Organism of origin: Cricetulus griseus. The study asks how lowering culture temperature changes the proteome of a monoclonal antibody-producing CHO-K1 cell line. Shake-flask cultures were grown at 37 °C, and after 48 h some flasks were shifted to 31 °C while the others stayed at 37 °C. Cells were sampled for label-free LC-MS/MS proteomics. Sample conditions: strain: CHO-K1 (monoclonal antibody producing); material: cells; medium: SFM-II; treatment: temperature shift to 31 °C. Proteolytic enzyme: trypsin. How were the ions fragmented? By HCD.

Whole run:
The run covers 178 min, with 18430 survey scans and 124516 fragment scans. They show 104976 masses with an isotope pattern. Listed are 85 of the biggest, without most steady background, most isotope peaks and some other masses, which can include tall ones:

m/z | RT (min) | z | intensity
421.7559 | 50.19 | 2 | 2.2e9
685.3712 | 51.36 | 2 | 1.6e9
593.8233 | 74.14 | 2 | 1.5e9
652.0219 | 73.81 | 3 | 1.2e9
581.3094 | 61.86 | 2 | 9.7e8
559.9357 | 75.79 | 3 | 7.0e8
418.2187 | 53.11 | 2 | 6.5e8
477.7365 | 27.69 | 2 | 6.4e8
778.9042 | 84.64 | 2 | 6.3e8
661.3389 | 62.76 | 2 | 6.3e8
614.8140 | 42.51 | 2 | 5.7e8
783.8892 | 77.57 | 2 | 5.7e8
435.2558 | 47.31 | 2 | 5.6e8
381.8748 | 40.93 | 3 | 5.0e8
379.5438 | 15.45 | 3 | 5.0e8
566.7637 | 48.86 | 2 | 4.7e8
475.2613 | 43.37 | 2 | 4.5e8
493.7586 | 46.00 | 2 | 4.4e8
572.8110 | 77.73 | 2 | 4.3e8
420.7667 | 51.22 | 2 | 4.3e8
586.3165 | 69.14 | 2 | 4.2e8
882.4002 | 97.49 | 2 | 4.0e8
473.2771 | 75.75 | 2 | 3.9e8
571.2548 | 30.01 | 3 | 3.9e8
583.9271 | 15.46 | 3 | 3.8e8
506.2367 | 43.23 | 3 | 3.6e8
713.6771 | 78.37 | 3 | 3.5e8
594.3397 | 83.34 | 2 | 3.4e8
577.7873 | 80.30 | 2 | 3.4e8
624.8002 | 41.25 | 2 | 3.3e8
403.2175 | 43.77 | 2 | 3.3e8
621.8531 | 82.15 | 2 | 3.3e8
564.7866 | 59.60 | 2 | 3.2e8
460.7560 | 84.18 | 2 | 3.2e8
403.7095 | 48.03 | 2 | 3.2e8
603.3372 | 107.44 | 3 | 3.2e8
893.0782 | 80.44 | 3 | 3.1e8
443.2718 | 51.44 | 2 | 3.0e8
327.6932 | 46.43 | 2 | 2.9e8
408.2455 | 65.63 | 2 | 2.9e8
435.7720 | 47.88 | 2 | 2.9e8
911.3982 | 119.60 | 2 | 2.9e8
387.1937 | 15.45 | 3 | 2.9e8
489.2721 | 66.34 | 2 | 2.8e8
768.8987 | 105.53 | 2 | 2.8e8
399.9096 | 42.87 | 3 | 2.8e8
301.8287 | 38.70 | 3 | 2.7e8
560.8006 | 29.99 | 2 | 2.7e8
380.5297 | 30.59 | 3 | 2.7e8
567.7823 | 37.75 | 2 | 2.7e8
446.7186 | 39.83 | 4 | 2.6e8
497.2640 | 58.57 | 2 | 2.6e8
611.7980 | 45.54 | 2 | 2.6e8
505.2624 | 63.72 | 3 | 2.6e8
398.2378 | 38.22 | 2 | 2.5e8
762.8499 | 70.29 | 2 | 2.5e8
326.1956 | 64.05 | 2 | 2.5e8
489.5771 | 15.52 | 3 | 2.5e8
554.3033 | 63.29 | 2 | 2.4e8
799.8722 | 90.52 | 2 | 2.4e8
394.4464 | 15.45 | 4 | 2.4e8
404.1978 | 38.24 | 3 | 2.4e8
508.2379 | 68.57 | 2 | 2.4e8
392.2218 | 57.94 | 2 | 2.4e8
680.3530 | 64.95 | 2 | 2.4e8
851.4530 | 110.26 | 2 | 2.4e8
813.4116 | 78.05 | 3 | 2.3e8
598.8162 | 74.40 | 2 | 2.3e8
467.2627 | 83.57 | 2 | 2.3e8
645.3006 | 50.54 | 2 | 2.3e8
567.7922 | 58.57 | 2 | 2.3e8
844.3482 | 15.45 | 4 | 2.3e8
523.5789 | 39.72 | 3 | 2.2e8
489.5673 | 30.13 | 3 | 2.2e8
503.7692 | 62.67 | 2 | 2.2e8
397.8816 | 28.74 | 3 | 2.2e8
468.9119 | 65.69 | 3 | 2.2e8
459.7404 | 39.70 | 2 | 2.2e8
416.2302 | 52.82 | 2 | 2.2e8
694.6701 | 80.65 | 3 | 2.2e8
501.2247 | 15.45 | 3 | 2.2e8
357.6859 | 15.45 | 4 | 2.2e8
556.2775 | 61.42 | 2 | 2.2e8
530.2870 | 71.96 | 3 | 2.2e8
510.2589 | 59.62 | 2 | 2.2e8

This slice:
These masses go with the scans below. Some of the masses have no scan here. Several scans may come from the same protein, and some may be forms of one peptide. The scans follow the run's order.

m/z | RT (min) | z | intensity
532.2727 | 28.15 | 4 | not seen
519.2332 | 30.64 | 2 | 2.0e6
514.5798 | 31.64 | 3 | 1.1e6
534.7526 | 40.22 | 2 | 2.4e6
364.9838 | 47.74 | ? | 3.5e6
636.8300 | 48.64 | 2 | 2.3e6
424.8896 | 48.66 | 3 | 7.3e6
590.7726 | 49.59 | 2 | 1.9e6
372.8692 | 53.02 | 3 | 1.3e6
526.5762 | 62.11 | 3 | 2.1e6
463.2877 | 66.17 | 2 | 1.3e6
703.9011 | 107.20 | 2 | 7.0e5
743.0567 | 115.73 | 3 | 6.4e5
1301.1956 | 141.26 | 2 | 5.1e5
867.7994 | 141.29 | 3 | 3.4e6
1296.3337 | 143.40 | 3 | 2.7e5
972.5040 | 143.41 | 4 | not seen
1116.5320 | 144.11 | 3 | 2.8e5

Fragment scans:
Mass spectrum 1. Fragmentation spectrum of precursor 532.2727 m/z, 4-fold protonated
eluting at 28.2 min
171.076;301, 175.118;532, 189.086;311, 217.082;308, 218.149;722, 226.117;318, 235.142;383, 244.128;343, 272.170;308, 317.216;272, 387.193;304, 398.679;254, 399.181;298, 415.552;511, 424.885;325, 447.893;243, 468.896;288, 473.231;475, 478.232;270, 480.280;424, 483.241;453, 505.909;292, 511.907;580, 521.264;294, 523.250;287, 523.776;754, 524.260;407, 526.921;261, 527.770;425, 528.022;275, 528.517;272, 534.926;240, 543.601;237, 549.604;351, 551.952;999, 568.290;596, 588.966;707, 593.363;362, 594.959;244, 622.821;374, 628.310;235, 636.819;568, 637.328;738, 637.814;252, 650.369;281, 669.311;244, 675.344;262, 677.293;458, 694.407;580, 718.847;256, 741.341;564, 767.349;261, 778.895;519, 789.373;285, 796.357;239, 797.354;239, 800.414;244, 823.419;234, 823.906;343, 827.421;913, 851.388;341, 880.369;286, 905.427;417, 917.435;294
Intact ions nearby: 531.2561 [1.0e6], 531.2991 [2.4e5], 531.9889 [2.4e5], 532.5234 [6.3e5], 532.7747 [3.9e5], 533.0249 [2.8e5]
Candidate: TDKQPPQRPSHC(cam)TIYVAK
Confidence: confident
Protein: Leucine--tRNA ligase, cytoplasmic (Lars1, A0A9J7JD54)
Fragment matches:
171.076;301 = ?, 175.118;532 = ?, 189.086;311 = a2, 217.082;308 = b2, 218.149;722 = y2, 226.117;318 = internal QP, 235.142;383 = ?, 244.128;343 = internal DK, 272.170;308 = ?, 317.216;272 = y3, 387.193;304 = ?, 398.679;254 = ?, 399.181;298 = ?, 415.552;511 = ?, 424.885;325 = b11+++, 447.893;243 = ?, 468.896;288 = ?, 473.231;475 = b4, 478.232;270 = b12+++, 480.280;424 = y4, 483.241;453 = ?, 505.909;292 = ?, 511.907;580 = b13+++, 521.264;294 = ?, 523.250;287 = ?, 523.776;754 = ?, 524.260;407 = ?, 526.921;261 = ?, 527.770;425 = p-H2O++++, 528.022;275 = p-NH3++++, 528.517;272 = ?, 534.926;240 = ?, 543.601;237 = ?, 549.604;351 = b14+++, 551.952;999 = y14+++, 568.290;596 = b10++, 588.966;707 = ?, 593.363;362 = y5, 594.959;244 = ?, 622.821;374 = ?, 628.310;235 = b11-NH3++, 636.819;568 = b11++, 637.328;738 = y16+++, 637.814;252 = ?, 650.369;281 = ?, 669.311;244 = ?, 675.344;262 = ?, 677.293;458 = ?, 694.407;580 = y6, 718.847;256 = ?, 741.341;564 = ?, 767.349;261 = b13++, 778.895;519 = y13++, 789.373;285 = ?, 796.357;239 = ?, 797.354;239 = ?, 800.414;244 = ?, 823.419;234 = ?, 823.906;343 = b14++, 827.421;913 = y14++, 851.388;341 = ?, 880.369;286 = ?, 905.427;417 = b15++, 917.435;294 = ?

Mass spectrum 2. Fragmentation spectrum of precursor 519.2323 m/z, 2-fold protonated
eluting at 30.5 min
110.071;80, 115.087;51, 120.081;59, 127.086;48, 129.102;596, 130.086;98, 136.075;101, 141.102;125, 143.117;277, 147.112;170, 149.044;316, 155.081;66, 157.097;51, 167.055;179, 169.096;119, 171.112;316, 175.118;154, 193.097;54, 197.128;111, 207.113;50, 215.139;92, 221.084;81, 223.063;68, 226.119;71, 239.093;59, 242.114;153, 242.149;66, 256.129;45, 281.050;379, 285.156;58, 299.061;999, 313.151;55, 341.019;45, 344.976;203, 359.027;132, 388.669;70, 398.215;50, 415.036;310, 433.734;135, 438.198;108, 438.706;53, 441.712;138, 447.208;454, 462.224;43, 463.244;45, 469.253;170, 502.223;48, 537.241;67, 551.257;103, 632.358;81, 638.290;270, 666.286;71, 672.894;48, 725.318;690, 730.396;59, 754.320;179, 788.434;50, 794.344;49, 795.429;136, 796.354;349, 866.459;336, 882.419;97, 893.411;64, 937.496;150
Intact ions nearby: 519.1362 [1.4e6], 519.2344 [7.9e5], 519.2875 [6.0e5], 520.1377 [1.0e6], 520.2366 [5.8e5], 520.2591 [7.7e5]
Candidate: SGPASSFNDR
Confidence: confident
Protein: Leucine--tRNA ligase, cytoplasmic (Lars1, A0A9J7JD54)
Fragment matches:
110.071;80 = ?, 115.087;51 = ?, 120.081;59 = imm F, 127.086;48 = ?, 129.102;596 = ?, 130.086;98 = ?, 136.075;101 = ?, 141.102;125 = ?, 143.117;277 = ?, 147.112;170 = ?, 149.044;316 = ?, 155.081;66 = ?, 157.097;51 = ?, 167.055;179 = ?, 169.096;119 = ?, 171.112;316 = ?, 175.118;154 = y1, 193.097;54 = ?, 197.128;111 = ?, 207.113;50 = ?, 215.139;92 = ?, 221.084;81 = ?, 223.063;68 = ?, 226.119;71 = internal GPA, 239.093;59 = ?, 242.114;153 = b3, 242.149;66 = ?, 256.129;45 = internal PAS, 281.050;379 = ?, 285.156;58 = a4, 299.061;999 = ?, 313.151;55 = b4, 341.019;45 = ?, 344.976;203 = ?, 359.027;132 = ?, 388.669;70 = ?, 398.215;50 = ?, 415.036;310 = ?, 433.734;135 = ?, 438.198;108 = y8-H2O++, 438.706;53 = ?, 441.712;138 = ?, 447.208;454 = y8++, 462.224;43 = ?, 463.244;45 = ?, 469.253;170 = ?, 502.223;48 = ?, 537.241;67 = ?, 551.257;103 = y4, 632.358;81 = ?, 638.290;270 = y5, 666.286;71 = ?, 672.894;48 = ?, 725.318;690 = y6, 730.396;59 = ?, 754.320;179 = ?, 788.434;50 = ?, 794.344;49 = ?, 795.429;136 = ?, 796.354;349 = y7, 866.459;336 = ?, 882.419;97 = ?, 893.411;64 = y8, 937.496;150 = ?

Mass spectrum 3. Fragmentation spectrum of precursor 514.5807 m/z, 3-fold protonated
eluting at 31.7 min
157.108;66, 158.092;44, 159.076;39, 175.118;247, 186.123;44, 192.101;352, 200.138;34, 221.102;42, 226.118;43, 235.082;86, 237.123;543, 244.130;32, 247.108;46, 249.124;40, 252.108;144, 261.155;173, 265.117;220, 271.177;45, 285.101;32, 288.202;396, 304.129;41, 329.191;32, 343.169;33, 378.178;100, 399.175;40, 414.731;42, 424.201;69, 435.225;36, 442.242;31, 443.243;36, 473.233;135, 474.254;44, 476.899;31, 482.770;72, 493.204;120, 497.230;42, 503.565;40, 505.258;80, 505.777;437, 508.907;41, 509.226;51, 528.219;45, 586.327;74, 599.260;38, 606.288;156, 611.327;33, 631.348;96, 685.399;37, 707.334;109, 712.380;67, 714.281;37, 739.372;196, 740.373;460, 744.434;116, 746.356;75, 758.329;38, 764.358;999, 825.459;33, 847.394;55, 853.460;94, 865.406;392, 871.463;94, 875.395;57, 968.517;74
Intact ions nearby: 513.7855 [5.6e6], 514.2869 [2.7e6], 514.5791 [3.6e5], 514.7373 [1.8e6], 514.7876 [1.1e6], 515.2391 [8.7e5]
Candidate: NHFEAN(deam)GGKLPDNK
Confidence: confident
Protein: Leucine--tRNA ligase, cytoplasmic (Lars1, A0A9J7JD54)
Fragment matches:
157.108;66 = ?, 158.092;44 = ?, 159.076;39 = ?, 175.118;247 = ?, 186.123;44 = ?, 192.101;352 = ?, 200.138;34 = ?, 221.102;42 = ?, 226.118;43 = ?, 235.082;86 = b2-NH3, 237.123;543 = y4++, 244.130;32 = y2-NH3, 247.108;46 = ?, 249.124;40 = ?, 252.108;144 = b2, 261.155;173 = y2, 265.117;220 = ?, 271.177;45 = ?, 285.101;32 = ?, 288.202;396 = ?, 304.129;41 = ?, 329.191;32 = ?, 343.169;33 = ?, 378.178;100 = ?, 399.175;40 = b3, 414.731;42 = y8++, 424.201;69 = ?, 435.225;36 = ?, 442.242;31 = ?, 443.243;36 = ?, 473.233;135 = y4, 474.254;44 = ?, 476.899;31 = ?, 482.770;72 = ?, 493.204;120 = ?, 497.230;42 = ?, 503.565;40 = ?, 505.258;80 = ?, 505.777;437 = ?, 508.907;41 = p-NH3+++, 509.226;51 = ?, 528.219;45 = b4, 586.327;74 = y5, 599.260;38 = b5, 606.288;156 = ?, 611.327;33 = ?, 631.348;96 = ?, 685.399;37 = ?, 707.334;109 = ?, 712.380;67 = ?, 714.281;37 = b6, 739.372;196 = ?, 740.373;460 = ?, 744.434;116 = ?, 746.356;75 = ?, 758.329;38 = ?, 764.358;999 = ?, 825.459;33 = ?, 847.394;55 = ?, 853.460;94 = ?, 865.406;392 = ?, 871.463;94 = ?, 875.395;57 = ?, 968.517;74 = ?

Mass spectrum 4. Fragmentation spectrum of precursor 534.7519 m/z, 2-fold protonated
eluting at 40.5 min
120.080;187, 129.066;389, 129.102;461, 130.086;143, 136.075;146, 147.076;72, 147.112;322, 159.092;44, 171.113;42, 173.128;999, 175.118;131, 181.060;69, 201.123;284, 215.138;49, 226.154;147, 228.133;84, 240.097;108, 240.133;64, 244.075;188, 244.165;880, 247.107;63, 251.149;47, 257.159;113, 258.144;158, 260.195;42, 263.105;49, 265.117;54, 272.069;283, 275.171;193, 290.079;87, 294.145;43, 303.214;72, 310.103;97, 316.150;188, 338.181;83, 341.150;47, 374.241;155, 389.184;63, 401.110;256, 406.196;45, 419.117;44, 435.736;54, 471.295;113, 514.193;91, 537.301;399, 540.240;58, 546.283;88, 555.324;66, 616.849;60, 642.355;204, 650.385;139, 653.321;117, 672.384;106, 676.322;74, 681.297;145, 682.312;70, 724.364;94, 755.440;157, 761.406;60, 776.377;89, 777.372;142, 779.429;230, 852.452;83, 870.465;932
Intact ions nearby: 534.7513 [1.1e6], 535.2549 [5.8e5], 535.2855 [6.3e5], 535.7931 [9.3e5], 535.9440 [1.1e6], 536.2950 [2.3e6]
Candidate: EC(cam)EIYVQK
Confidence: confident
Protein: cAMP-dependent protein kinase type I-alpha regulatory subunit (Prkar1a, G3H853)
Fragment matches:
120.080;187 = ?, 129.066;389 = ?, 129.102;461 = y1-H2O, 130.086;143 = y1-NH3, 136.075;146 = imm Y, 147.076;72 = ?, 147.112;322 = y1, 159.092;44 = ?, 171.113;42 = ?, 173.128;999 = ?, 175.118;131 = ?, 181.060;69 = ?, 201.123;284 = ?, 215.138;49 = ?, 226.154;147 = ?, 228.133;84 = ?, 240.097;108 = ?, 240.133;64 = ?, 244.075;188 = ?, 244.165;880 = ?, 247.107;63 = ?, 251.149;47 = ?, 257.159;113 = y2-H2O, 258.144;158 = y2-NH3, 260.195;42 = ?, 263.105;49 = ?, 265.117;54 = ?, 272.069;283 = b2-H2O, 275.171;193 = y2, 290.079;87 = b2, 294.145;43 = ?, 303.214;72 = ?, 310.103;97 = ?, 316.150;188 = ?, 338.181;83 = ?, 341.150;47 = ?, 374.241;155 = y3, 389.184;63 = ?, 401.110;256 = b3-H2O, 406.196;45 = internal EIY, 419.117;44 = b3, 435.736;54 = ?, 471.295;113 = ?, 514.193;91 = b4-H2O, 537.301;399 = y4, 540.240;58 = ?, 546.283;88 = ?, 555.324;66 = ?, 616.849;60 = ?, 642.355;204 = ?, 650.385;139 = y5, 653.321;117 = ?, 672.384;106 = ?, 676.322;74 = ?, 681.297;145 = ?, 682.312;70 = ?, 724.364;94 = ?, 755.440;157 = ?, 761.406;60 = ?, 776.377;89 = ?, 777.372;142 = ?, 779.429;230 = y6, 852.452;83 = ?, 870.465;932 = ?

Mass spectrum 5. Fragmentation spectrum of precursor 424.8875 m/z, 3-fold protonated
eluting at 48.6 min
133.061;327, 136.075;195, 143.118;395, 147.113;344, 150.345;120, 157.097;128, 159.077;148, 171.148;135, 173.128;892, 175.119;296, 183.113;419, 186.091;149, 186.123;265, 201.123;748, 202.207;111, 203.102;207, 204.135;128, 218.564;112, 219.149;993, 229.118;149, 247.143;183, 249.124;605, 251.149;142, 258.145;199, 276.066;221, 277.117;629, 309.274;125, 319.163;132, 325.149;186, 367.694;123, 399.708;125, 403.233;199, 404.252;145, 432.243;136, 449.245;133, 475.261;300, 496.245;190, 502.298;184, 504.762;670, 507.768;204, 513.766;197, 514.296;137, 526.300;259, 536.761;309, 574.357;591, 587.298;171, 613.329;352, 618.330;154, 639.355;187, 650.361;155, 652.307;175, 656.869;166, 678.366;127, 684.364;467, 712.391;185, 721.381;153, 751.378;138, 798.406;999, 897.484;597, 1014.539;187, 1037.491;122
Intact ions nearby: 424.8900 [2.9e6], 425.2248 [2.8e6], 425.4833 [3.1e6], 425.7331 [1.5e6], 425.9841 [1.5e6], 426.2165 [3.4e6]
Candidate: VFEVNASHLEK
Confidence: confident
Protein: Leucine--tRNA ligase, cytoplasmic (Lars1, A0A9J7JD54)
Fragment matches:
133.061;327 = ?, 136.075;195 = ?, 143.118;395 = ?, 147.113;344 = y1, 150.345;120 = ?, 157.097;128 = ?, 159.077;148 = ?, 171.148;135 = ?, 173.128;892 = ?, 175.119;296 = ?, 183.113;419 = ?, 186.091;149 = ?, 186.123;265 = ?, 201.123;748 = ?, 202.207;111 = ?, 203.102;207 = ?, 204.135;128 = ?, 218.564;112 = ?, 219.149;993 = a2, 229.118;149 = ?, 247.143;183 = b2, 249.124;605 = ?, 251.149;142 = ?, 258.145;199 = y2-H2O, 276.066;221 = ?, 277.117;629 = ?, 309.274;125 = ?, 319.163;132 = ?, 325.149;186 = ?, 367.694;123 = ?, 399.708;125 = y7++, 403.233;199 = ?, 404.252;145 = ?, 432.243;136 = ?, 449.245;133 = y8++, 475.261;300 = b4, 496.245;190 = ?, 502.298;184 = ?, 504.762;670 = y9-H2O++, 507.768;204 = ?, 513.766;197 = y9++, 514.296;137 = ?, 526.300;259 = y4, 536.761;309 = ?, 574.357;591 = ?, 587.298;171 = y10++, 613.329;352 = y5, 618.330;154 = ?, 639.355;187 = ?, 650.361;155 = ?, 652.307;175 = ?, 656.869;166 = ?, 678.366;127 = ?, 684.364;467 = y6, 712.391;185 = ?, 721.381;153 = ?, 751.378;138 = ?, 798.406;999 = y7, 897.484;597 = y8, 1014.539;187 = ?, 1037.491;122 = ?

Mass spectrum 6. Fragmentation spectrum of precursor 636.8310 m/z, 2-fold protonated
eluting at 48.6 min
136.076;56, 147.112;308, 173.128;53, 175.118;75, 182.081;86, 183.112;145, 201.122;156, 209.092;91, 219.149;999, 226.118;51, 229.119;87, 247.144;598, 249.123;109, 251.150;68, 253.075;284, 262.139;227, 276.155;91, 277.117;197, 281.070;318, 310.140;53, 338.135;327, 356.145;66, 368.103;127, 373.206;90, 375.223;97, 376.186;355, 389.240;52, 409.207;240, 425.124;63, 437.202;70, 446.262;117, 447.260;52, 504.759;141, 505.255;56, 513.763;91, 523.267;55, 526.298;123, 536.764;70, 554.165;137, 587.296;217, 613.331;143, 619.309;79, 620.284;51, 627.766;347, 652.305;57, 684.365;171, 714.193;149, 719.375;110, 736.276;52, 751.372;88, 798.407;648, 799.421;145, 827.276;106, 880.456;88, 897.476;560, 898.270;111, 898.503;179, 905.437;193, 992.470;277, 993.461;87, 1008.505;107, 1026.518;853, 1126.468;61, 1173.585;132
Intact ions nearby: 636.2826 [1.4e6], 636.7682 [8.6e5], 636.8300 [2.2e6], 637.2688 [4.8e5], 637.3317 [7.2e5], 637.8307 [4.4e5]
The same neutral mass as scan 5, at another charge and at about the same time. Recurring here: that scan's y1, y4, y5, y6, y7, y8, y9++ and y10++.
Candidate: VFEVNASHLEK
Confidence: confident
Protein: Leucine--tRNA ligase, cytoplasmic (Lars1, A0A9J7JD54)
Fragment matches:
136.076;56 = ?, 147.112;308 = y1, 173.128;53 = ?, 175.118;75 = ?, 182.081;86 = ?, 183.112;145 = ?, 201.122;156 = internal EV-CO, 209.092;91 = ?, 219.149;999 = a2, 226.118;51 = ?, 229.119;87 = internal EV, 247.144;598 = b2, 249.123;109 = internal FE-CO, 251.150;68 = internal HL, 253.075;284 = ?, 262.139;227 = ?, 276.155;91 = y2, 277.117;197 = internal FE, 281.070;318 = ?, 310.140;53 = ?, 338.135;327 = ?, 356.145;66 = ?, 368.103;127 = ?, 373.206;90 = ?, 375.223;97 = ?, 376.186;355 = b3, 389.240;52 = y3, 409.207;240 = ?, 425.124;63 = ?, 437.202;70 = ?, 446.262;117 = ?, 447.260;52 = ?, 504.759;141 = y9-H2O++, 505.255;56 = y9-NH3++, 513.763;91 = y9++, 523.267;55 = ?, 526.298;123 = y4, 536.764;70 = ?, 554.165;137 = ?, 587.296;217 = y10++, 613.331;143 = y5, 619.309;79 = ?, 620.284;51 = ?, 627.766;347 = ?, 652.305;57 = ?, 684.365;171 = y6, 714.193;149 = ?, 719.375;110 = ?, 736.276;52 = ?, 751.372;88 = ?, 798.407;648 = y7, 799.421;145 = ?, 827.276;106 = ?, 880.456;88 = y8-NH3, 897.476;560 = y8, 898.270;111 = ?, 898.503;179 = ?, 905.437;193 = ?, 992.470;277 = ?, 993.461;87 = ?, 1008.505;107 = y9-H2O, 1026.518;853 = y9, 1126.468;61 = ?, 1173.585;132 = y10

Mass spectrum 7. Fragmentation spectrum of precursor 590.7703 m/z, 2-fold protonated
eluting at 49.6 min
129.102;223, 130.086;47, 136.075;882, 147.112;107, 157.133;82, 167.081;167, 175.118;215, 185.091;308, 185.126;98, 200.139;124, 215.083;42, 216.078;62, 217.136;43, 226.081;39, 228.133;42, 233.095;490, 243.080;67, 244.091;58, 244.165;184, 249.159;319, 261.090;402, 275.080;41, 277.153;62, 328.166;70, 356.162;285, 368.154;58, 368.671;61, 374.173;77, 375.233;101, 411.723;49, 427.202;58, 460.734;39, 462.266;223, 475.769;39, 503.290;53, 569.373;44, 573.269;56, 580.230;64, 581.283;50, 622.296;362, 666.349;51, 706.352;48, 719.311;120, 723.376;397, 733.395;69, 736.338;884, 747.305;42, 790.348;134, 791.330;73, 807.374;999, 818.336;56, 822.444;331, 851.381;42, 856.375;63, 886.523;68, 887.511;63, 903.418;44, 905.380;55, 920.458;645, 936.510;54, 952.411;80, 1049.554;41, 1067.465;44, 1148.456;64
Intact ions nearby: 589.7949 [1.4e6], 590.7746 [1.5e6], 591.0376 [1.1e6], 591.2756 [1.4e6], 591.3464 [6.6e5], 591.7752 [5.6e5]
Candidate: EMLANC(cam)SSLR
Confidence: confident
Protein: Leucine--tRNA ligase, cytoplasmic (Lars1, A0A9J7JD54)
Fragment matches:
129.102;223 = ?, 130.086;47 = ?, 136.075;882 = ?, 147.112;107 = ?, 157.133;82 = internal LA-CO, 167.081;167 = ?, 175.118;215 = y1, 185.091;308 = ?, 185.126;98 = internal LA, 200.139;124 = ?, 215.083;42 = ?, 216.078;62 = ?, 217.136;43 = ?, 226.081;39 = ?, 228.133;42 = ?, 233.095;490 = a2, 243.080;67 = b2-H2O, 244.091;58 = ?, 244.165;184 = ?, 249.159;319 = ?, 261.090;402 = b2, 275.080;41 = internal NC(cam), 277.153;62 = ?, 328.166;70 = ?, 356.162;285 = b3-H2O, 368.154;58 = ?, 368.671;61 = y6++, 374.173;77 = b3, 375.233;101 = y3, 411.723;49 = ?, 427.202;58 = b4-H2O, 460.734;39 = y8++, 462.266;223 = y4, 475.769;39 = ?, 503.290;53 = ?, 569.373;44 = ?, 573.269;56 = ?, 580.230;64 = ?, 581.283;50 = ?, 622.296;362 = y5, 666.349;51 = ?, 706.352;48 = ?, 719.311;120 = y6-NH3, 723.376;397 = ?, 733.395;69 = ?, 736.338;884 = y6, 747.305;42 = ?, 790.348;134 = y7-NH3, 791.330;73 = ?, 807.374;999 = y7, 818.336;56 = ?, 822.444;331 = ?, 851.381;42 = ?, 856.375;63 = ?, 886.523;68 = ?, 887.511;63 = ?, 903.418;44 = ?, 905.380;55 = ?, 920.458;645 = y8, 936.510;54 = ?, 952.411;80 = ?, 1049.554;41 = ?, 1067.465;44 = ?, 1148.456;64 = ?
Looks chimeric with: YLTEHPDPNNENIVGYNNKK/4 at m/z 590.54, with y1 147.112, b2 277.153, y4 503.290, y6 723.376, y7 822.444, b7 856.375

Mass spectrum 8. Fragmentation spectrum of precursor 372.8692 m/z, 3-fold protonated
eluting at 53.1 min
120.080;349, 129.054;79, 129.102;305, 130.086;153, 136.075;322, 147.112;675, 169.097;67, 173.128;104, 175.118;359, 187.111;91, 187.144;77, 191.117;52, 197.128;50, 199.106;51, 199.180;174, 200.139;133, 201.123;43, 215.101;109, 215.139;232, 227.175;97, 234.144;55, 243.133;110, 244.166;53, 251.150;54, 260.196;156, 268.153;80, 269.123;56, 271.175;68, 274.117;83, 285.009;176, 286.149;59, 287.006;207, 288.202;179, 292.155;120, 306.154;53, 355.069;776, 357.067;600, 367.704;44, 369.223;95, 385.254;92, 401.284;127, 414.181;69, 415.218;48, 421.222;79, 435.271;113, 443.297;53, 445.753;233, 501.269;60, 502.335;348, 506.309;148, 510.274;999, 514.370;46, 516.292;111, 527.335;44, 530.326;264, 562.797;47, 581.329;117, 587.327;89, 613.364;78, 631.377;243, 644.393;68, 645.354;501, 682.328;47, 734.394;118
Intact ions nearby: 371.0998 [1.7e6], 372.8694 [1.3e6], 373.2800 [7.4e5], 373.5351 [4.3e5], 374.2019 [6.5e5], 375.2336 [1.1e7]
Candidate: PERPMAFLR
Confidence: confident
Protein: cAMP-dependent protein kinase type I-alpha regulatory subunit (Prkar1a, G3H853)
Fragment matches:
120.080;349 = imm F, 129.054;79 = ?, 129.102;305 = ?, 130.086;153 = ?, 136.075;322 = ?, 147.112;675 = ?, 169.097;67 = ?, 173.128;104 = ?, 175.118;359 = y1, 187.111;91 = ?, 187.144;77 = ?, 191.117;52 = ?, 197.128;50 = ?, 199.106;51 = a2, 199.180;174 = ?, 200.139;133 = ?, 201.123;43 = ?, 215.101;109 = ?, 215.139;232 = ?, 227.175;97 = ?, 234.144;55 = ?, 243.133;110 = ?, 244.166;53 = ?, 251.150;54 = ?, 260.196;156 = ?, 268.153;80 = ?, 269.123;56 = ?, 271.175;68 = y2-NH3, 274.117;83 = ?, 285.009;176 = ?, 286.149;59 = ?, 287.006;207 = ?, 288.202;179 = y2, 292.155;120 = ?, 306.154;53 = b5++, 355.069;776 = ?, 357.067;600 = ?, 367.704;44 = y6++, 369.223;95 = ?, 385.254;92 = ?, 401.284;127 = ?, 414.181;69 = ?, 415.218;48 = ?, 421.222;79 = ?, 435.271;113 = y3, 443.297;53 = ?, 445.753;233 = y7++, 501.269;60 = y8-H2O++, 502.335;348 = ?, 506.309;148 = y4, 510.274;999 = y8++, 514.370;46 = ?, 516.292;111 = ?, 527.335;44 = ?, 530.326;264 = ?, 562.797;47 = ?, 581.329;117 = ?, 587.327;89 = ?, 613.364;78 = ?, 631.377;243 = ?, 644.393;68 = ?, 645.354;501 = ?, 682.328;47 = b6, 734.394;118 = y6

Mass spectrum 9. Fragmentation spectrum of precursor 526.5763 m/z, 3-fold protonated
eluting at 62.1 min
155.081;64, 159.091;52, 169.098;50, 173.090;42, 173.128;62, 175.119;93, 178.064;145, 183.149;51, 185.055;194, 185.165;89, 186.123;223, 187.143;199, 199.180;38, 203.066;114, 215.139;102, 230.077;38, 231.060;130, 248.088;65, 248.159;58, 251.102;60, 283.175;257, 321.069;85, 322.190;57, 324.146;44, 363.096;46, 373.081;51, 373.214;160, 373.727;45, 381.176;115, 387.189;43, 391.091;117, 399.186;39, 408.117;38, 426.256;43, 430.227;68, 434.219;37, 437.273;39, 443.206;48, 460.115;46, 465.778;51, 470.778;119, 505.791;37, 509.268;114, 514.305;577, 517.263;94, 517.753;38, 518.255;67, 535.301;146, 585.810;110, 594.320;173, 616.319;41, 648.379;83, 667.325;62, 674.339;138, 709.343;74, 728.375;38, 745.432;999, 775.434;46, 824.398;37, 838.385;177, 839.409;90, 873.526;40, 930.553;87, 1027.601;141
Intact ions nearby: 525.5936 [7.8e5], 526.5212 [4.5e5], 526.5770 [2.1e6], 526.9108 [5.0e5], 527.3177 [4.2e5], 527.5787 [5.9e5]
Candidate: DDC(cam)C(cam)PGKPLNVFR
Confidence: confident
Protein: Leucine--tRNA ligase, cytoplasmic (Lars1, A0A9J7JD54)
Fragment matches:
155.081;64 = internal PG, 159.091;52 = ?, 169.098;50 = ?, 173.090;42 = ?, 173.128;62 = ?, 175.119;93 = y1, 178.064;145 = ?, 183.149;51 = ?, 185.055;194 = ?, 185.165;89 = ?, 186.123;223 = internal GK, 187.143;199 = ?, 199.180;38 = ?, 203.066;114 = a2, 215.139;102 = ?, 230.077;38 = ?, 231.060;130 = b2, 248.088;65 = ?, 248.159;58 = ?, 251.102;60 = ?, 283.175;257 = internal PGK, 321.069;85 = internal C(cam)C(cam), 322.190;57 = y2, 324.146;44 = ?, 363.096;46 = a3, 373.081;51 = b3-H2O, 373.214;160 = ?, 373.727;45 = ?, 381.176;115 = ?, 387.189;43 = ?, 391.091;117 = b3, 399.186;39 = ?, 408.117;38 = ?, 426.256;43 = ?, 430.227;68 = ?, 434.219;37 = ?, 437.273;39 = y7++, 443.206;48 = internal C(cam)PGK, 460.115;46 = ?, 465.778;51 = y8++, 470.778;119 = ?, 505.791;37 = y9-NH3++, 509.268;114 = ?, 514.305;577 = y9++, 517.263;94 = ?, 517.753;38 = ?, 518.255;67 = ?, 535.301;146 = y4, 585.810;110 = y10-NH3++, 594.320;173 = y10++, 616.319;41 = ?, 648.379;83 = y5, 667.325;62 = ?, 674.339;138 = y11++, 709.343;74 = ?, 728.375;38 = ?, 745.432;999 = y6, 775.434;46 = ?, 824.398;37 = ?, 838.385;177 = ?, 839.409;90 = ?, 873.526;40 = y7, 930.553;87 = y8, 1027.601;141 = y9

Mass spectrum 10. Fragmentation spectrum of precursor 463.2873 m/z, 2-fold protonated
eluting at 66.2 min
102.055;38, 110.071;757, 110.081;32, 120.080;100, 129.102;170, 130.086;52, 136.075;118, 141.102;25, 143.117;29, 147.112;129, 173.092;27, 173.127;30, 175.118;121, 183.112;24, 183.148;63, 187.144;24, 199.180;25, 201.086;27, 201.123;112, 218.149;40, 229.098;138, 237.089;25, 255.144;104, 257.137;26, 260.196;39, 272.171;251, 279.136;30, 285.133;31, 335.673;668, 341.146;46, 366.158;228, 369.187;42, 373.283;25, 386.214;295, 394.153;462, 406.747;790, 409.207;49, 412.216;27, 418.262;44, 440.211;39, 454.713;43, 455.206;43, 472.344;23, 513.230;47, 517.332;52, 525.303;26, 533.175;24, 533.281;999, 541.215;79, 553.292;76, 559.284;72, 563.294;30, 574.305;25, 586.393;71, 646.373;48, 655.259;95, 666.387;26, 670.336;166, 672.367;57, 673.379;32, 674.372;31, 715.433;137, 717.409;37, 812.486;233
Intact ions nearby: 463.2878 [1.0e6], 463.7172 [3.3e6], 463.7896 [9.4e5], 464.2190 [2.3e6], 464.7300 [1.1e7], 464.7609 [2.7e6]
Candidate: LPENVLLK
Confidence: confident
Protein: Geranylgeranyl transferase type-2 subunit alpha (Rabggta, G3HDD1)
Fragment matches:
102.055;38 = imm E, 110.071;757 = ?, 110.081;32 = ?, 120.080;100 = ?, 129.102;170 = y1-H2O, 130.086;52 = y1-NH3, 136.075;118 = ?, 141.102;25 = ?, 143.117;29 = ?, 147.112;129 = y1, 173.092;27 = ?, 173.127;30 = ?, 175.118;121 = ?, 183.112;24 = ?, 183.148;63 = a2, 187.144;24 = ?, 199.180;25 = ?, 201.086;27 = ?, 201.123;112 = ?, 218.149;40 = ?, 229.098;138 = ?, 237.089;25 = ?, 255.144;104 = ?, 257.137;26 = ?, 260.196;39 = y2, 272.171;251 = ?, 279.136;30 = ?, 285.133;31 = ?, 335.673;668 = ?, 341.146;46 = internal PEN, 366.158;228 = ?, 369.187;42 = ?, 373.283;25 = y3, 386.214;295 = ?, 394.153;462 = ?, 406.747;790 = y7++, 409.207;49 = ?, 412.216;27 = ?, 418.262;44 = ?, 440.211;39 = internal PENV, 454.713;43 = ?, 455.206;43 = ?, 472.344;23 = y4, 513.230;47 = ?, 517.332;52 = ?, 525.303;26 = a5, 533.175;24 = ?, 533.281;999 = ?, 541.215;79 = ?, 553.292;76 = b5, 559.284;72 = ?, 563.294;30 = ?, 574.305;25 = ?, 586.393;71 = y5, 646.373;48 = ?, 655.259;95 = ?, 666.387;26 = b6, 670.336;166 = ?, 672.367;57 = ?, 673.379;32 = ?, 674.372;31 = ?, 715.433;137 = y6, 717.409;37 = ?, 812.486;233 = y7

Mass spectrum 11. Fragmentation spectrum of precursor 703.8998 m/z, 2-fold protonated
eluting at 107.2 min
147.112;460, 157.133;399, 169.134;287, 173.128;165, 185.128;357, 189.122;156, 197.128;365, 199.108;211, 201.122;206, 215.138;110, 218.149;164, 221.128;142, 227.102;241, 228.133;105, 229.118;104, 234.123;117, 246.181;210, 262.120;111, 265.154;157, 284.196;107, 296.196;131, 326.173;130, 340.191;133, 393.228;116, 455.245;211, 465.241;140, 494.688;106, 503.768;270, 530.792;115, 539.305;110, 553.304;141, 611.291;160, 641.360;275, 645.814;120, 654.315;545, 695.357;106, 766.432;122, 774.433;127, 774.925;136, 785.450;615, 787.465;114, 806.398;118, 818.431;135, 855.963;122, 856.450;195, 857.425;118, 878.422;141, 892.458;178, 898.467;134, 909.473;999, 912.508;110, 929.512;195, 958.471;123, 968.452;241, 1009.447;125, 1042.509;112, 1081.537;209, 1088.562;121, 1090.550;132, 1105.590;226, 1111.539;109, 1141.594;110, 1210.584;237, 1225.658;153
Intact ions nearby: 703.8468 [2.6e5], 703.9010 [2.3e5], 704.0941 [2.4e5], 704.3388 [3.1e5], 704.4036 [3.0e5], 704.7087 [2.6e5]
Candidate: LGGLTQAPGNPVLAV
Confidence: leaning
Protein: Splicing factor U2AF subunit (U2af2, A0A8C2QCT9), if the peptide is right
Fragment matches:
147.112;460 = ?, 157.133;399 = ?, 169.134;287 = ?, 173.128;165 = ?, 185.128;357 = ?, 189.122;156 = y2, 197.128;365 = ?, 199.108;211 = ?, 201.122;206 = ?, 215.138;110 = ?, 218.149;164 = ?, 221.128;142 = ?, 227.102;241 = ?, 228.133;105 = b3, 229.118;104 = ?, 234.123;117 = ?, 246.181;210 = ?, 262.120;111 = ?, 265.154;157 = ?, 284.196;107 = y3-H2O, 296.196;131 = ?, 326.173;130 = ?, 340.191;133 = ?, 393.228;116 = ?, 455.245;211 = ?, 465.241;140 = ?, 494.688;106 = ?, 503.768;270 = ?, 530.792;115 = ?, 539.305;110 = ?, 553.304;141 = ?, 611.291;160 = ?, 641.360;275 = b7, 645.814;120 = ?, 654.315;545 = ?, 695.357;106 = ?, 766.432;122 = y8, 774.433;127 = ?, 774.925;136 = ?, 785.450;615 = ?, 787.465;114 = ?, 806.398;118 = ?, 818.431;135 = ?, 855.963;122 = ?, 856.450;195 = ?, 857.425;118 = ?, 878.422;141 = ?, 892.458;178 = b10-NH3, 898.467;134 = ?, 909.473;999 = b10, 912.508;110 = ?, 929.512;195 = ?, 958.471;123 = ?, 968.452;241 = ?, 1009.447;125 = ?, 1042.509;112 = ?, 1081.537;209 = ?, 1088.562;121 = b12-NH3, 1090.550;132 = ?, 1105.590;226 = b12, 1111.539;109 = ?, 1141.594;110 = ?, 1210.584;237 = ?, 1225.658;153 = ?

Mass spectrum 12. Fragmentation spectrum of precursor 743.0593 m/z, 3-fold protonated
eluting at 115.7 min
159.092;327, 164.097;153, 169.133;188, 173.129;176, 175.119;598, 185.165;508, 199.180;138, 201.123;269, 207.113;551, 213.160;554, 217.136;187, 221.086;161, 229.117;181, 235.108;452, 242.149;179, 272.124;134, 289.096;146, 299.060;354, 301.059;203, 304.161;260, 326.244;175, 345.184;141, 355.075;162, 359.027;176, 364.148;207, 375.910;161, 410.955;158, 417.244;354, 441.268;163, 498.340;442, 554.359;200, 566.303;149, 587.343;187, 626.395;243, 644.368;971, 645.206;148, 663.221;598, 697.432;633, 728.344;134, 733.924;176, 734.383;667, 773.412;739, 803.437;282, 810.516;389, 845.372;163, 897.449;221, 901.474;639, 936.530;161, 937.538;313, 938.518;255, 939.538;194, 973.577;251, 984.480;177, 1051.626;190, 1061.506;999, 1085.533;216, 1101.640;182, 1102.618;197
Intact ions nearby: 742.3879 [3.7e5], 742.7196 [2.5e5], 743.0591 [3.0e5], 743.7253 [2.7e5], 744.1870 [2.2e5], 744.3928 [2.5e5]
Candidate: LVLLDLQGNSLC(cam)QEGGILER
Confidence: confident
Protein: Geranylgeranyl transferase type-2 subunit alpha (Rabggta, G3HDD1)
Fragment matches:
159.092;327 = ?, 164.097;153 = ?, 169.133;188 = ?, 173.129;176 = ?, 175.119;598 = y1, 185.165;508 = a2, 199.180;138 = ?, 201.123;269 = ?, 207.113;551 = ?, 213.160;554 = b2, 217.136;187 = ?, 221.086;161 = ?, 229.117;181 = ?, 235.108;452 = ?, 242.149;179 = ?, 272.124;134 = ?, 289.096;146 = ?, 299.060;354 = ?, 301.059;203 = ?, 304.161;260 = y2, 326.244;175 = b3, 345.184;141 = ?, 355.075;162 = ?, 359.027;176 = ?, 364.148;207 = ?, 375.910;161 = ?, 410.955;158 = ?, 417.244;354 = y3, 441.268;163 = internal VLLD, 498.340;442 = ?, 554.359;200 = b5, 566.303;149 = ?, 587.343;187 = y5, 626.395;243 = ?, 644.368;971 = y6, 645.206;148 = ?, 663.221;598 = ?, 697.432;633 = ?, 728.344;134 = ?, 733.924;176 = ?, 734.383;667 = ?, 773.412;739 = y7, 803.437;282 = ?, 810.516;389 = ?, 845.372;163 = ?, 897.449;221 = ?, 901.474;639 = y8, 936.530;161 = ?, 937.538;313 = ?, 938.518;255 = ?, 939.538;194 = ?, 973.577;251 = ?, 984.480;177 = ?, 1051.626;190 = ?, 1061.506;999 = y9, 1085.533;216 = ?, 1101.640;182 = ?, 1102.618;197 = ?

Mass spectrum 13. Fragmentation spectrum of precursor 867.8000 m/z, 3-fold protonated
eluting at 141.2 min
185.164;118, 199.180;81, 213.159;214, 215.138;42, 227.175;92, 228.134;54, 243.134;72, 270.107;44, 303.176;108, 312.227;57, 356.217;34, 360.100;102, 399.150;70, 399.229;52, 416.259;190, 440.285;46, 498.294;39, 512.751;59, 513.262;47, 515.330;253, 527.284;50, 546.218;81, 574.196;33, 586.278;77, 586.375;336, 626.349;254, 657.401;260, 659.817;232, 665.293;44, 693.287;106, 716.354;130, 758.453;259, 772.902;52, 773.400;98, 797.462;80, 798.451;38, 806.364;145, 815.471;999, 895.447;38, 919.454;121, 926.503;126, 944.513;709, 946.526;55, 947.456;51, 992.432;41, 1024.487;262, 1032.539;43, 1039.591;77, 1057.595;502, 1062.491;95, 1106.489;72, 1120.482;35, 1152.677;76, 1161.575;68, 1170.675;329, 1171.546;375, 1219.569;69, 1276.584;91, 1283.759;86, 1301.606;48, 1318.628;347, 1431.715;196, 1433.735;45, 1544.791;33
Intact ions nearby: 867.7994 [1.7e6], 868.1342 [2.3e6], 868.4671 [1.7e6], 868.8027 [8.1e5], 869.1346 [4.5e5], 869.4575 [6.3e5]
Candidate: IVVQGEPGDEFFIILEGTAAVLQR
Confidence: confident
Protein: cAMP-dependent protein kinase type I-alpha regulatory subunit (Prkar1a, G3H853)
Fragment matches:
185.164;118 = a2, 199.180;81 = internal II-CO, 213.159;214 = b2, 215.138;42 = internal LE-CO, 227.175;92 = internal II, 228.134;54 = internal VQ, 243.134;72 = internal LE, 270.107;44 = internal PGD, 303.176;108 = y2, 312.227;57 = b3, 356.217;34 = internal ILE, 360.100;102 = ?, 399.150;70 = internal EPGD, 399.229;52 = y3-NH3, 416.259;190 = y3, 440.285;46 = b4, 498.294;39 = ?, 512.751;59 = ?, 513.262;47 = ?, 515.330;253 = y4, 527.284;50 = ?, 546.218;81 = internal PGDEF, 574.196;33 = ?, 586.278;77 = ?, 586.375;336 = ?, 626.349;254 = b6, 657.401;260 = y6, 659.817;232 = ?, 665.293;44 = ?, 693.287;106 = internal PGDEFF, 716.354;130 = ?, 758.453;259 = y7, 772.902;52 = ?, 773.400;98 = ?, 797.462;80 = y8-H2O, 798.451;38 = y8-NH3, 806.364;145 = ?, 815.471;999 = y8, 895.447;38 = b9, 919.454;121 = ?, 926.503;126 = y9-H2O, 944.513;709 = y9, 946.526;55 = ?, 947.456;51 = ?, 992.432;41 = ?, 1024.487;262 = b10, 1032.539;43 = ?, 1039.591;77 = y10-H2O, 1057.595;502 = y10, 1062.491;95 = ?, 1106.489;72 = ?, 1120.482;35 = ?, 1152.677;76 = y11-H2O, 1161.575;68 = ?, 1170.675;329 = y11, 1171.546;375 = b11, 1219.569;69 = ?, 1276.584;91 = ?, 1283.759;86 = y12, 1301.606;48 = b12-NH3, 1318.628;347 = b12, 1431.715;196 = b13, 1433.735;45 = ?, 1544.791;33 = b14

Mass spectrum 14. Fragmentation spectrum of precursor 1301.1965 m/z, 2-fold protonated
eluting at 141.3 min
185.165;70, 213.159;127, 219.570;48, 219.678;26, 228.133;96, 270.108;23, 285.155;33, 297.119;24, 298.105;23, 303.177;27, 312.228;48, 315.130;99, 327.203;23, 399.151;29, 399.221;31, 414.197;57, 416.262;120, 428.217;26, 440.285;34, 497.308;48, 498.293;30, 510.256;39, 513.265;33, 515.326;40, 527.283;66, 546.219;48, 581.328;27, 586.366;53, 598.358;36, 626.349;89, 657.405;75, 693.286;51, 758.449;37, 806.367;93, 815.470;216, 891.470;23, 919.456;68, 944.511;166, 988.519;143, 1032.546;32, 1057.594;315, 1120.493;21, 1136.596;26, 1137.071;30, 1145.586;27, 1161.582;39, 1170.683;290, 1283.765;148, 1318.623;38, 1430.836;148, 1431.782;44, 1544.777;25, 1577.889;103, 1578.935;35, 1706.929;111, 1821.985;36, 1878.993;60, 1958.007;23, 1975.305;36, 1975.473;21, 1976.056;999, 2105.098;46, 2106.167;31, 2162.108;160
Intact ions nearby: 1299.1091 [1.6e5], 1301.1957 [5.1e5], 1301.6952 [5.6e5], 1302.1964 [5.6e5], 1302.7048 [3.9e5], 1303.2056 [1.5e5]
Same neutral mass as scan 13, at another charge and at about the same time. Shared peaks include that scan's y4, y6, y7, y8, y9, y10, y11 and y12.
Candidate: IVVQGEPGDEFFIILEGTAAVLQR
Confidence: confident
Protein: cAMP-dependent protein kinase type I-alpha regulatory subunit (Prkar1a, G3H853)
Fragment matches:
185.165;70 = a2, 213.159;127 = b2, 219.570;48 = ?, 219.678;26 = ?, 228.133;96 = internal VQ, 270.108;23 = internal PGD, 285.155;33 = internal VQG, 297.119;24 = internal QGE-H2O, 298.105;23 = ?, 303.177;27 = y2, 312.228;48 = b3, 315.130;99 = internal QGE, 327.203;23 = internal VVQ, 399.151;29 = internal EPGD, 399.221;31 = ?, 414.197;57 = internal VQGE, 416.262;120 = y3, 428.217;26 = ?, 440.285;34 = b4, 497.308;48 = b5, 498.293;30 = ?, 510.256;39 = ?, 513.265;33 = ?, 515.326;40 = y4, 527.283;66 = ?, 546.219;48 = internal PGDEF, 581.328;27 = ?, 586.366;53 = y5, 598.358;36 = a6, 626.349;89 = b6, 657.405;75 = y6, 693.286;51 = internal PGDEFF, 758.449;37 = y7, 806.367;93 = ?, 815.470;216 = y8, 891.470;23 = ?, 919.456;68 = ?, 944.511;166 = y9, 988.519;143 = y18++, 1032.546;32 = ?, 1057.594;315 = y10, 1120.493;21 = ?, 1136.596;26 = y21-H2O++, 1137.071;30 = y21-NH3++, 1145.586;27 = y21++, 1161.582;39 = ?, 1170.683;290 = y11, 1283.765;148 = y12, 1318.623;38 = b12, 1430.836;148 = y13, 1431.782;44 = ?, 1544.777;25 = b14, 1577.889;103 = y14, 1578.935;35 = ?, 1706.929;111 = y15, 1821.985;36 = y16, 1878.993;60 = y17, 1958.007;23 = y18-H2O, 1975.305;36 = ?, 1975.473;21 = ?, 1976.056;999 = y18, 2105.098;46 = y19, 2106.167;31 = ?, 2162.108;160 = y20

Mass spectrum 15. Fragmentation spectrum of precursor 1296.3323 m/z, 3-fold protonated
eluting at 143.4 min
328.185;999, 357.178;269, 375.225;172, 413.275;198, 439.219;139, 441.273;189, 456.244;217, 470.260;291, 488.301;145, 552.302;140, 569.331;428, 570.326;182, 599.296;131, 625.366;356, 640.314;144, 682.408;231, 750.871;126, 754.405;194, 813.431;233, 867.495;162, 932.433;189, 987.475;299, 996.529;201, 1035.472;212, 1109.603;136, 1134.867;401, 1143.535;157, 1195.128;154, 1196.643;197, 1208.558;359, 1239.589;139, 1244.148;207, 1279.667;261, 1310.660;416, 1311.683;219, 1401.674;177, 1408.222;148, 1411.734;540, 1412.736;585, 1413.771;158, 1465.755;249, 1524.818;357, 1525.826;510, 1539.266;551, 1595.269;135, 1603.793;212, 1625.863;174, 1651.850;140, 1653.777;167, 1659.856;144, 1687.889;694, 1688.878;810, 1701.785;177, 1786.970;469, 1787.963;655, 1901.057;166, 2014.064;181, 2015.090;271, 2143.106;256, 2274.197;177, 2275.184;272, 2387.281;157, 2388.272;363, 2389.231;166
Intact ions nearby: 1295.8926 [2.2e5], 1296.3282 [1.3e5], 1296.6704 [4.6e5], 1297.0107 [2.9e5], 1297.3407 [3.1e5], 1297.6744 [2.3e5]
Candidate: VLDLQLEFDEQAVLMENIVYLTNSLELEHIEVK
Confidence: confident
Protein: Leucine--tRNA ligase, cytoplasmic (Lars1, A0A9J7JD54)
Fragment matches:
328.185;999 = b3, 357.178;269 = internal DLQ, 375.225;172 = y3, 413.275;198 = a4, 439.219;139 = ?, 441.273;189 = b4, 456.244;217 = internal ENIV, 470.260;291 = internal LDLQ, 488.301;145 = y4, 552.302;140 = b5-NH3, 569.331;428 = b5, 570.326;182 = ?, 599.296;131 = ?, 625.366;356 = y5, 640.314;144 = ?, 682.408;231 = b6, 750.871;126 = ?, 754.405;194 = y6, 813.431;233 = ?, 867.495;162 = y7, 932.433;189 = ?, 987.475;299 = ?, 996.529;201 = y8, 1035.472;212 = ?, 1109.603;136 = y9, 1134.867;401 = ?, 1143.535;157 = ?, 1195.128;154 = ?, 1196.643;197 = y10, 1208.558;359 = ?, 1239.589;139 = ?, 1244.148;207 = ?, 1279.667;261 = ?, 1310.660;416 = ?, 1311.683;219 = ?, 1401.674;177 = b12, 1408.222;148 = ?, 1411.734;540 = y12, 1412.736;585 = y12 isotope, 1413.771;158 = ?, 1465.755;249 = ?, 1524.818;357 = y13, 1525.826;510 = y13 isotope, 1539.266;551 = ?, 1595.269;135 = ?, 1603.793;212 = ?, 1625.863;174 = ?, 1651.850;140 = ?, 1653.777;167 = ?, 1659.856;144 = y28++, 1687.889;694 = y14, 1688.878;810 = ?, 1701.785;177 = ?, 1786.970;469 = y15, 1787.963;655 = y15 isotope, 1901.057;166 = ?, 2014.064;181 = y17, 2015.090;271 = ?, 2143.106;256 = y18, 2274.197;177 = y19, 2275.184;272 = y19 isotope, 2387.281;157 = y20, 2388.272;363 = y20 isotope, 2389.231;166 = ?

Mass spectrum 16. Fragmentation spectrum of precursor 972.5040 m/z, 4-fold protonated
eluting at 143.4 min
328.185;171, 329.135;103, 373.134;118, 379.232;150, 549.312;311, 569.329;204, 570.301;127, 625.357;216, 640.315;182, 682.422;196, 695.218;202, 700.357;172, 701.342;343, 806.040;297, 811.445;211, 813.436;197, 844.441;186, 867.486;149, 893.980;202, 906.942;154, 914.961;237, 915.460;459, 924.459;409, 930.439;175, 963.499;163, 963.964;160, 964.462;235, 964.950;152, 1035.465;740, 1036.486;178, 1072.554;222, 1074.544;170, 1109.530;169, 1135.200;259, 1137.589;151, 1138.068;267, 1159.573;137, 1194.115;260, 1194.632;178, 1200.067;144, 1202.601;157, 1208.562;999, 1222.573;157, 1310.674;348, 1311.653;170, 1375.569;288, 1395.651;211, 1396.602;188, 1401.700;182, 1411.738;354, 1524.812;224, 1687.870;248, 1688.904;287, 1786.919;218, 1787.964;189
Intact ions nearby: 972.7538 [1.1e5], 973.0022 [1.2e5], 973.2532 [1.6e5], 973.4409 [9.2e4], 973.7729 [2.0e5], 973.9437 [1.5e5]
Same neutral mass as scan 15, in a different charge state and at about the same time. The peaks in common include scan 15's b5, b6, b12, y5, y7, y12, y13 and y14.
Candidate: VLDLQLEFDEQAVLMENIVYLTNSLELEHIEVK
Confidence: fairly confident
Protein: Leucine--tRNA ligase, cytoplasmic (Lars1, A0A9J7JD54)
Fragment matches:
328.185;171 = b3, 329.135;103 = ?, 373.134;118 = internal DEQ, 379.232;150 = ?, 549.312;311 = ?, 569.329;204 = b5, 570.301;127 = ?, 625.357;216 = y5, 640.315;182 = ?, 682.422;196 = b6, 695.218;202 = ?, 700.357;172 = ?, 701.342;343 = ?, 806.040;297 = ?, 811.445;211 = b7, 813.436;197 = ?, 844.441;186 = y14++, 867.486;149 = y7, 893.980;202 = y15++, 906.942;154 = ?, 914.961;237 = ?, 915.460;459 = ?, 924.459;409 = ?, 930.439;175 = ?, 963.499;163 = ?, 963.964;160 = ?, 964.462;235 = ?, 964.950;152 = ?, 1035.465;740 = ?, 1036.486;178 = ?, 1072.554;222 = ?, 1074.544;170 = ?, 1109.530;169 = ?, 1135.200;259 = ?, 1137.589;151 = y19++, 1138.068;267 = ?, 1159.573;137 = ?, 1194.115;260 = y20++, 1194.632;178 = ?, 1200.067;144 = ?, 1202.601;157 = b10, 1208.562;999 = ?, 1222.573;157 = ?, 1310.674;348 = y11, 1311.653;170 = ?, 1375.569;288 = ?, 1395.651;211 = ?, 1396.602;188 = ?, 1401.700;182 = b12, 1411.738;354 = y12, 1524.812;224 = y13, 1687.870;248 = y14, 1688.904;287 = ?, 1786.919;218 = y15, 1787.964;189 = ?

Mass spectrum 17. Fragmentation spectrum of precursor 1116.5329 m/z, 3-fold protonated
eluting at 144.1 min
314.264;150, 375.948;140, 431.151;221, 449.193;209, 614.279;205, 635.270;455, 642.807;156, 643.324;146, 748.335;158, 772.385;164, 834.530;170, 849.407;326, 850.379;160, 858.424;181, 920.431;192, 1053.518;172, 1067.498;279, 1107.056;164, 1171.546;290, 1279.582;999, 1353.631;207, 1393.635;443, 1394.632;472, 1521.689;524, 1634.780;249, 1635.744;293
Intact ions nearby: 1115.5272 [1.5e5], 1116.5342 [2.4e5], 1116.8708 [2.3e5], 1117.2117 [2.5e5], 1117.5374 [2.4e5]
Candidate: QAGELDESVLELTSQILGANPDFATLWNC(cam)R
Confidence: fairly confident
Protein: Geranylgeranyl transferase type-2 subunit alpha (Rabggta, G3HDD1)
Fragment matches:
314.264;150 = ?, 375.948;140 = ?, 431.151;221 = ?, 449.193;209 = y3, 614.279;205 = b6, 635.270;455 = y4, 642.807;156 = ?, 643.324;146 = ?, 748.335;158 = ?, 772.385;164 = ?, 834.530;170 = ?, 849.407;326 = y6, 850.379;160 = ?, 858.424;181 = ?, 920.431;192 = y7, 1053.518;172 = ?, 1067.498;279 = y8, 1107.056;164 = ?, 1171.546;290 = b11, 1279.582;999 = y10, 1353.631;207 = ?, 1393.635;443 = y11, 1394.632;472 = y11 isotope, 1521.689;524 = y13, 1634.780;249 = y14, 1635.744;293 = ?

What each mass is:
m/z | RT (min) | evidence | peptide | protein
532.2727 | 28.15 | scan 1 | TDKQPPQRPSHC(cam)TIYVAK | Lars1
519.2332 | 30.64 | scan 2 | SGPASSFNDR | Lars1
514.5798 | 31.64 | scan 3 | NHFEAN(deam)GGKLPDNK | Lars1
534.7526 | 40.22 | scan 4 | EC(cam)EIYVQK | Prkar1a
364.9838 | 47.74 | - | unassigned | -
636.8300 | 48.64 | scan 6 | VFEVNASHLEK | Lars1
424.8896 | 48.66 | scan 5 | VFEVNASHLEK | Lars1
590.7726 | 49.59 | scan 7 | EMLANC(cam)SSLR | Lars1
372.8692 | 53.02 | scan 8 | PERPMAFLR | Prkar1a
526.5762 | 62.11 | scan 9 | DDC(cam)C(cam)PGKPLNVFR | Lars1
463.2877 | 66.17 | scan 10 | LPENVLLK | Rabggta
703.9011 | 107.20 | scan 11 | LGGLTQAPGNPVLAV (uncertain) | U2af2, if the peptide is right
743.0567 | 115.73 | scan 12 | LVLLDLQGNSLC(cam)QEGGILER | Rabggta
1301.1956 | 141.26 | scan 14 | IVVQGEPGDEFFIILEGTAAVLQR | Prkar1a
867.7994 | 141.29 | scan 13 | IVVQGEPGDEFFIILEGTAAVLQR | Prkar1a
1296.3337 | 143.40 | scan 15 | VLDLQLEFDEQAVLMENIVYLTNSLELEHIEVK | Lars1
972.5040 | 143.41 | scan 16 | VLDLQLEFDEQAVLMENIVYLTNSLELEHIEVK | Lars1
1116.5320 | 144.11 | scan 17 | QAGELDESVLELTSQILGANPDFATLWNC(cam)R | Rabggta

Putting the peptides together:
- Scans 1, 2, 3, 5, 6, 7, 9, 15 and 16: 7 peptides of Leucine--tRNA ligase, cytoplasmic (Lars1, A0A9J7JD54). These scans cover residues 29-39, 778-797, 927-944, 959-972, 1009-1041 and 1052-1064 of its 1178 residues.
- Scans 4, 8, 13 and 14: 3 peptides of cAMP-dependent protein kinase type I-alpha regulatory subunit (Prkar1a, G3H853). These scans cover residues 17-24, 43-51 and 282-305 of its 381 residues.
- Scans 10, 12 and 17: 3 peptides of Geranylgeranyl transferase type-2 subunit alpha (Rabggta, G3HDD1). These scans cover residues 40-69, 203-210 and 535-554 of its 567 residues.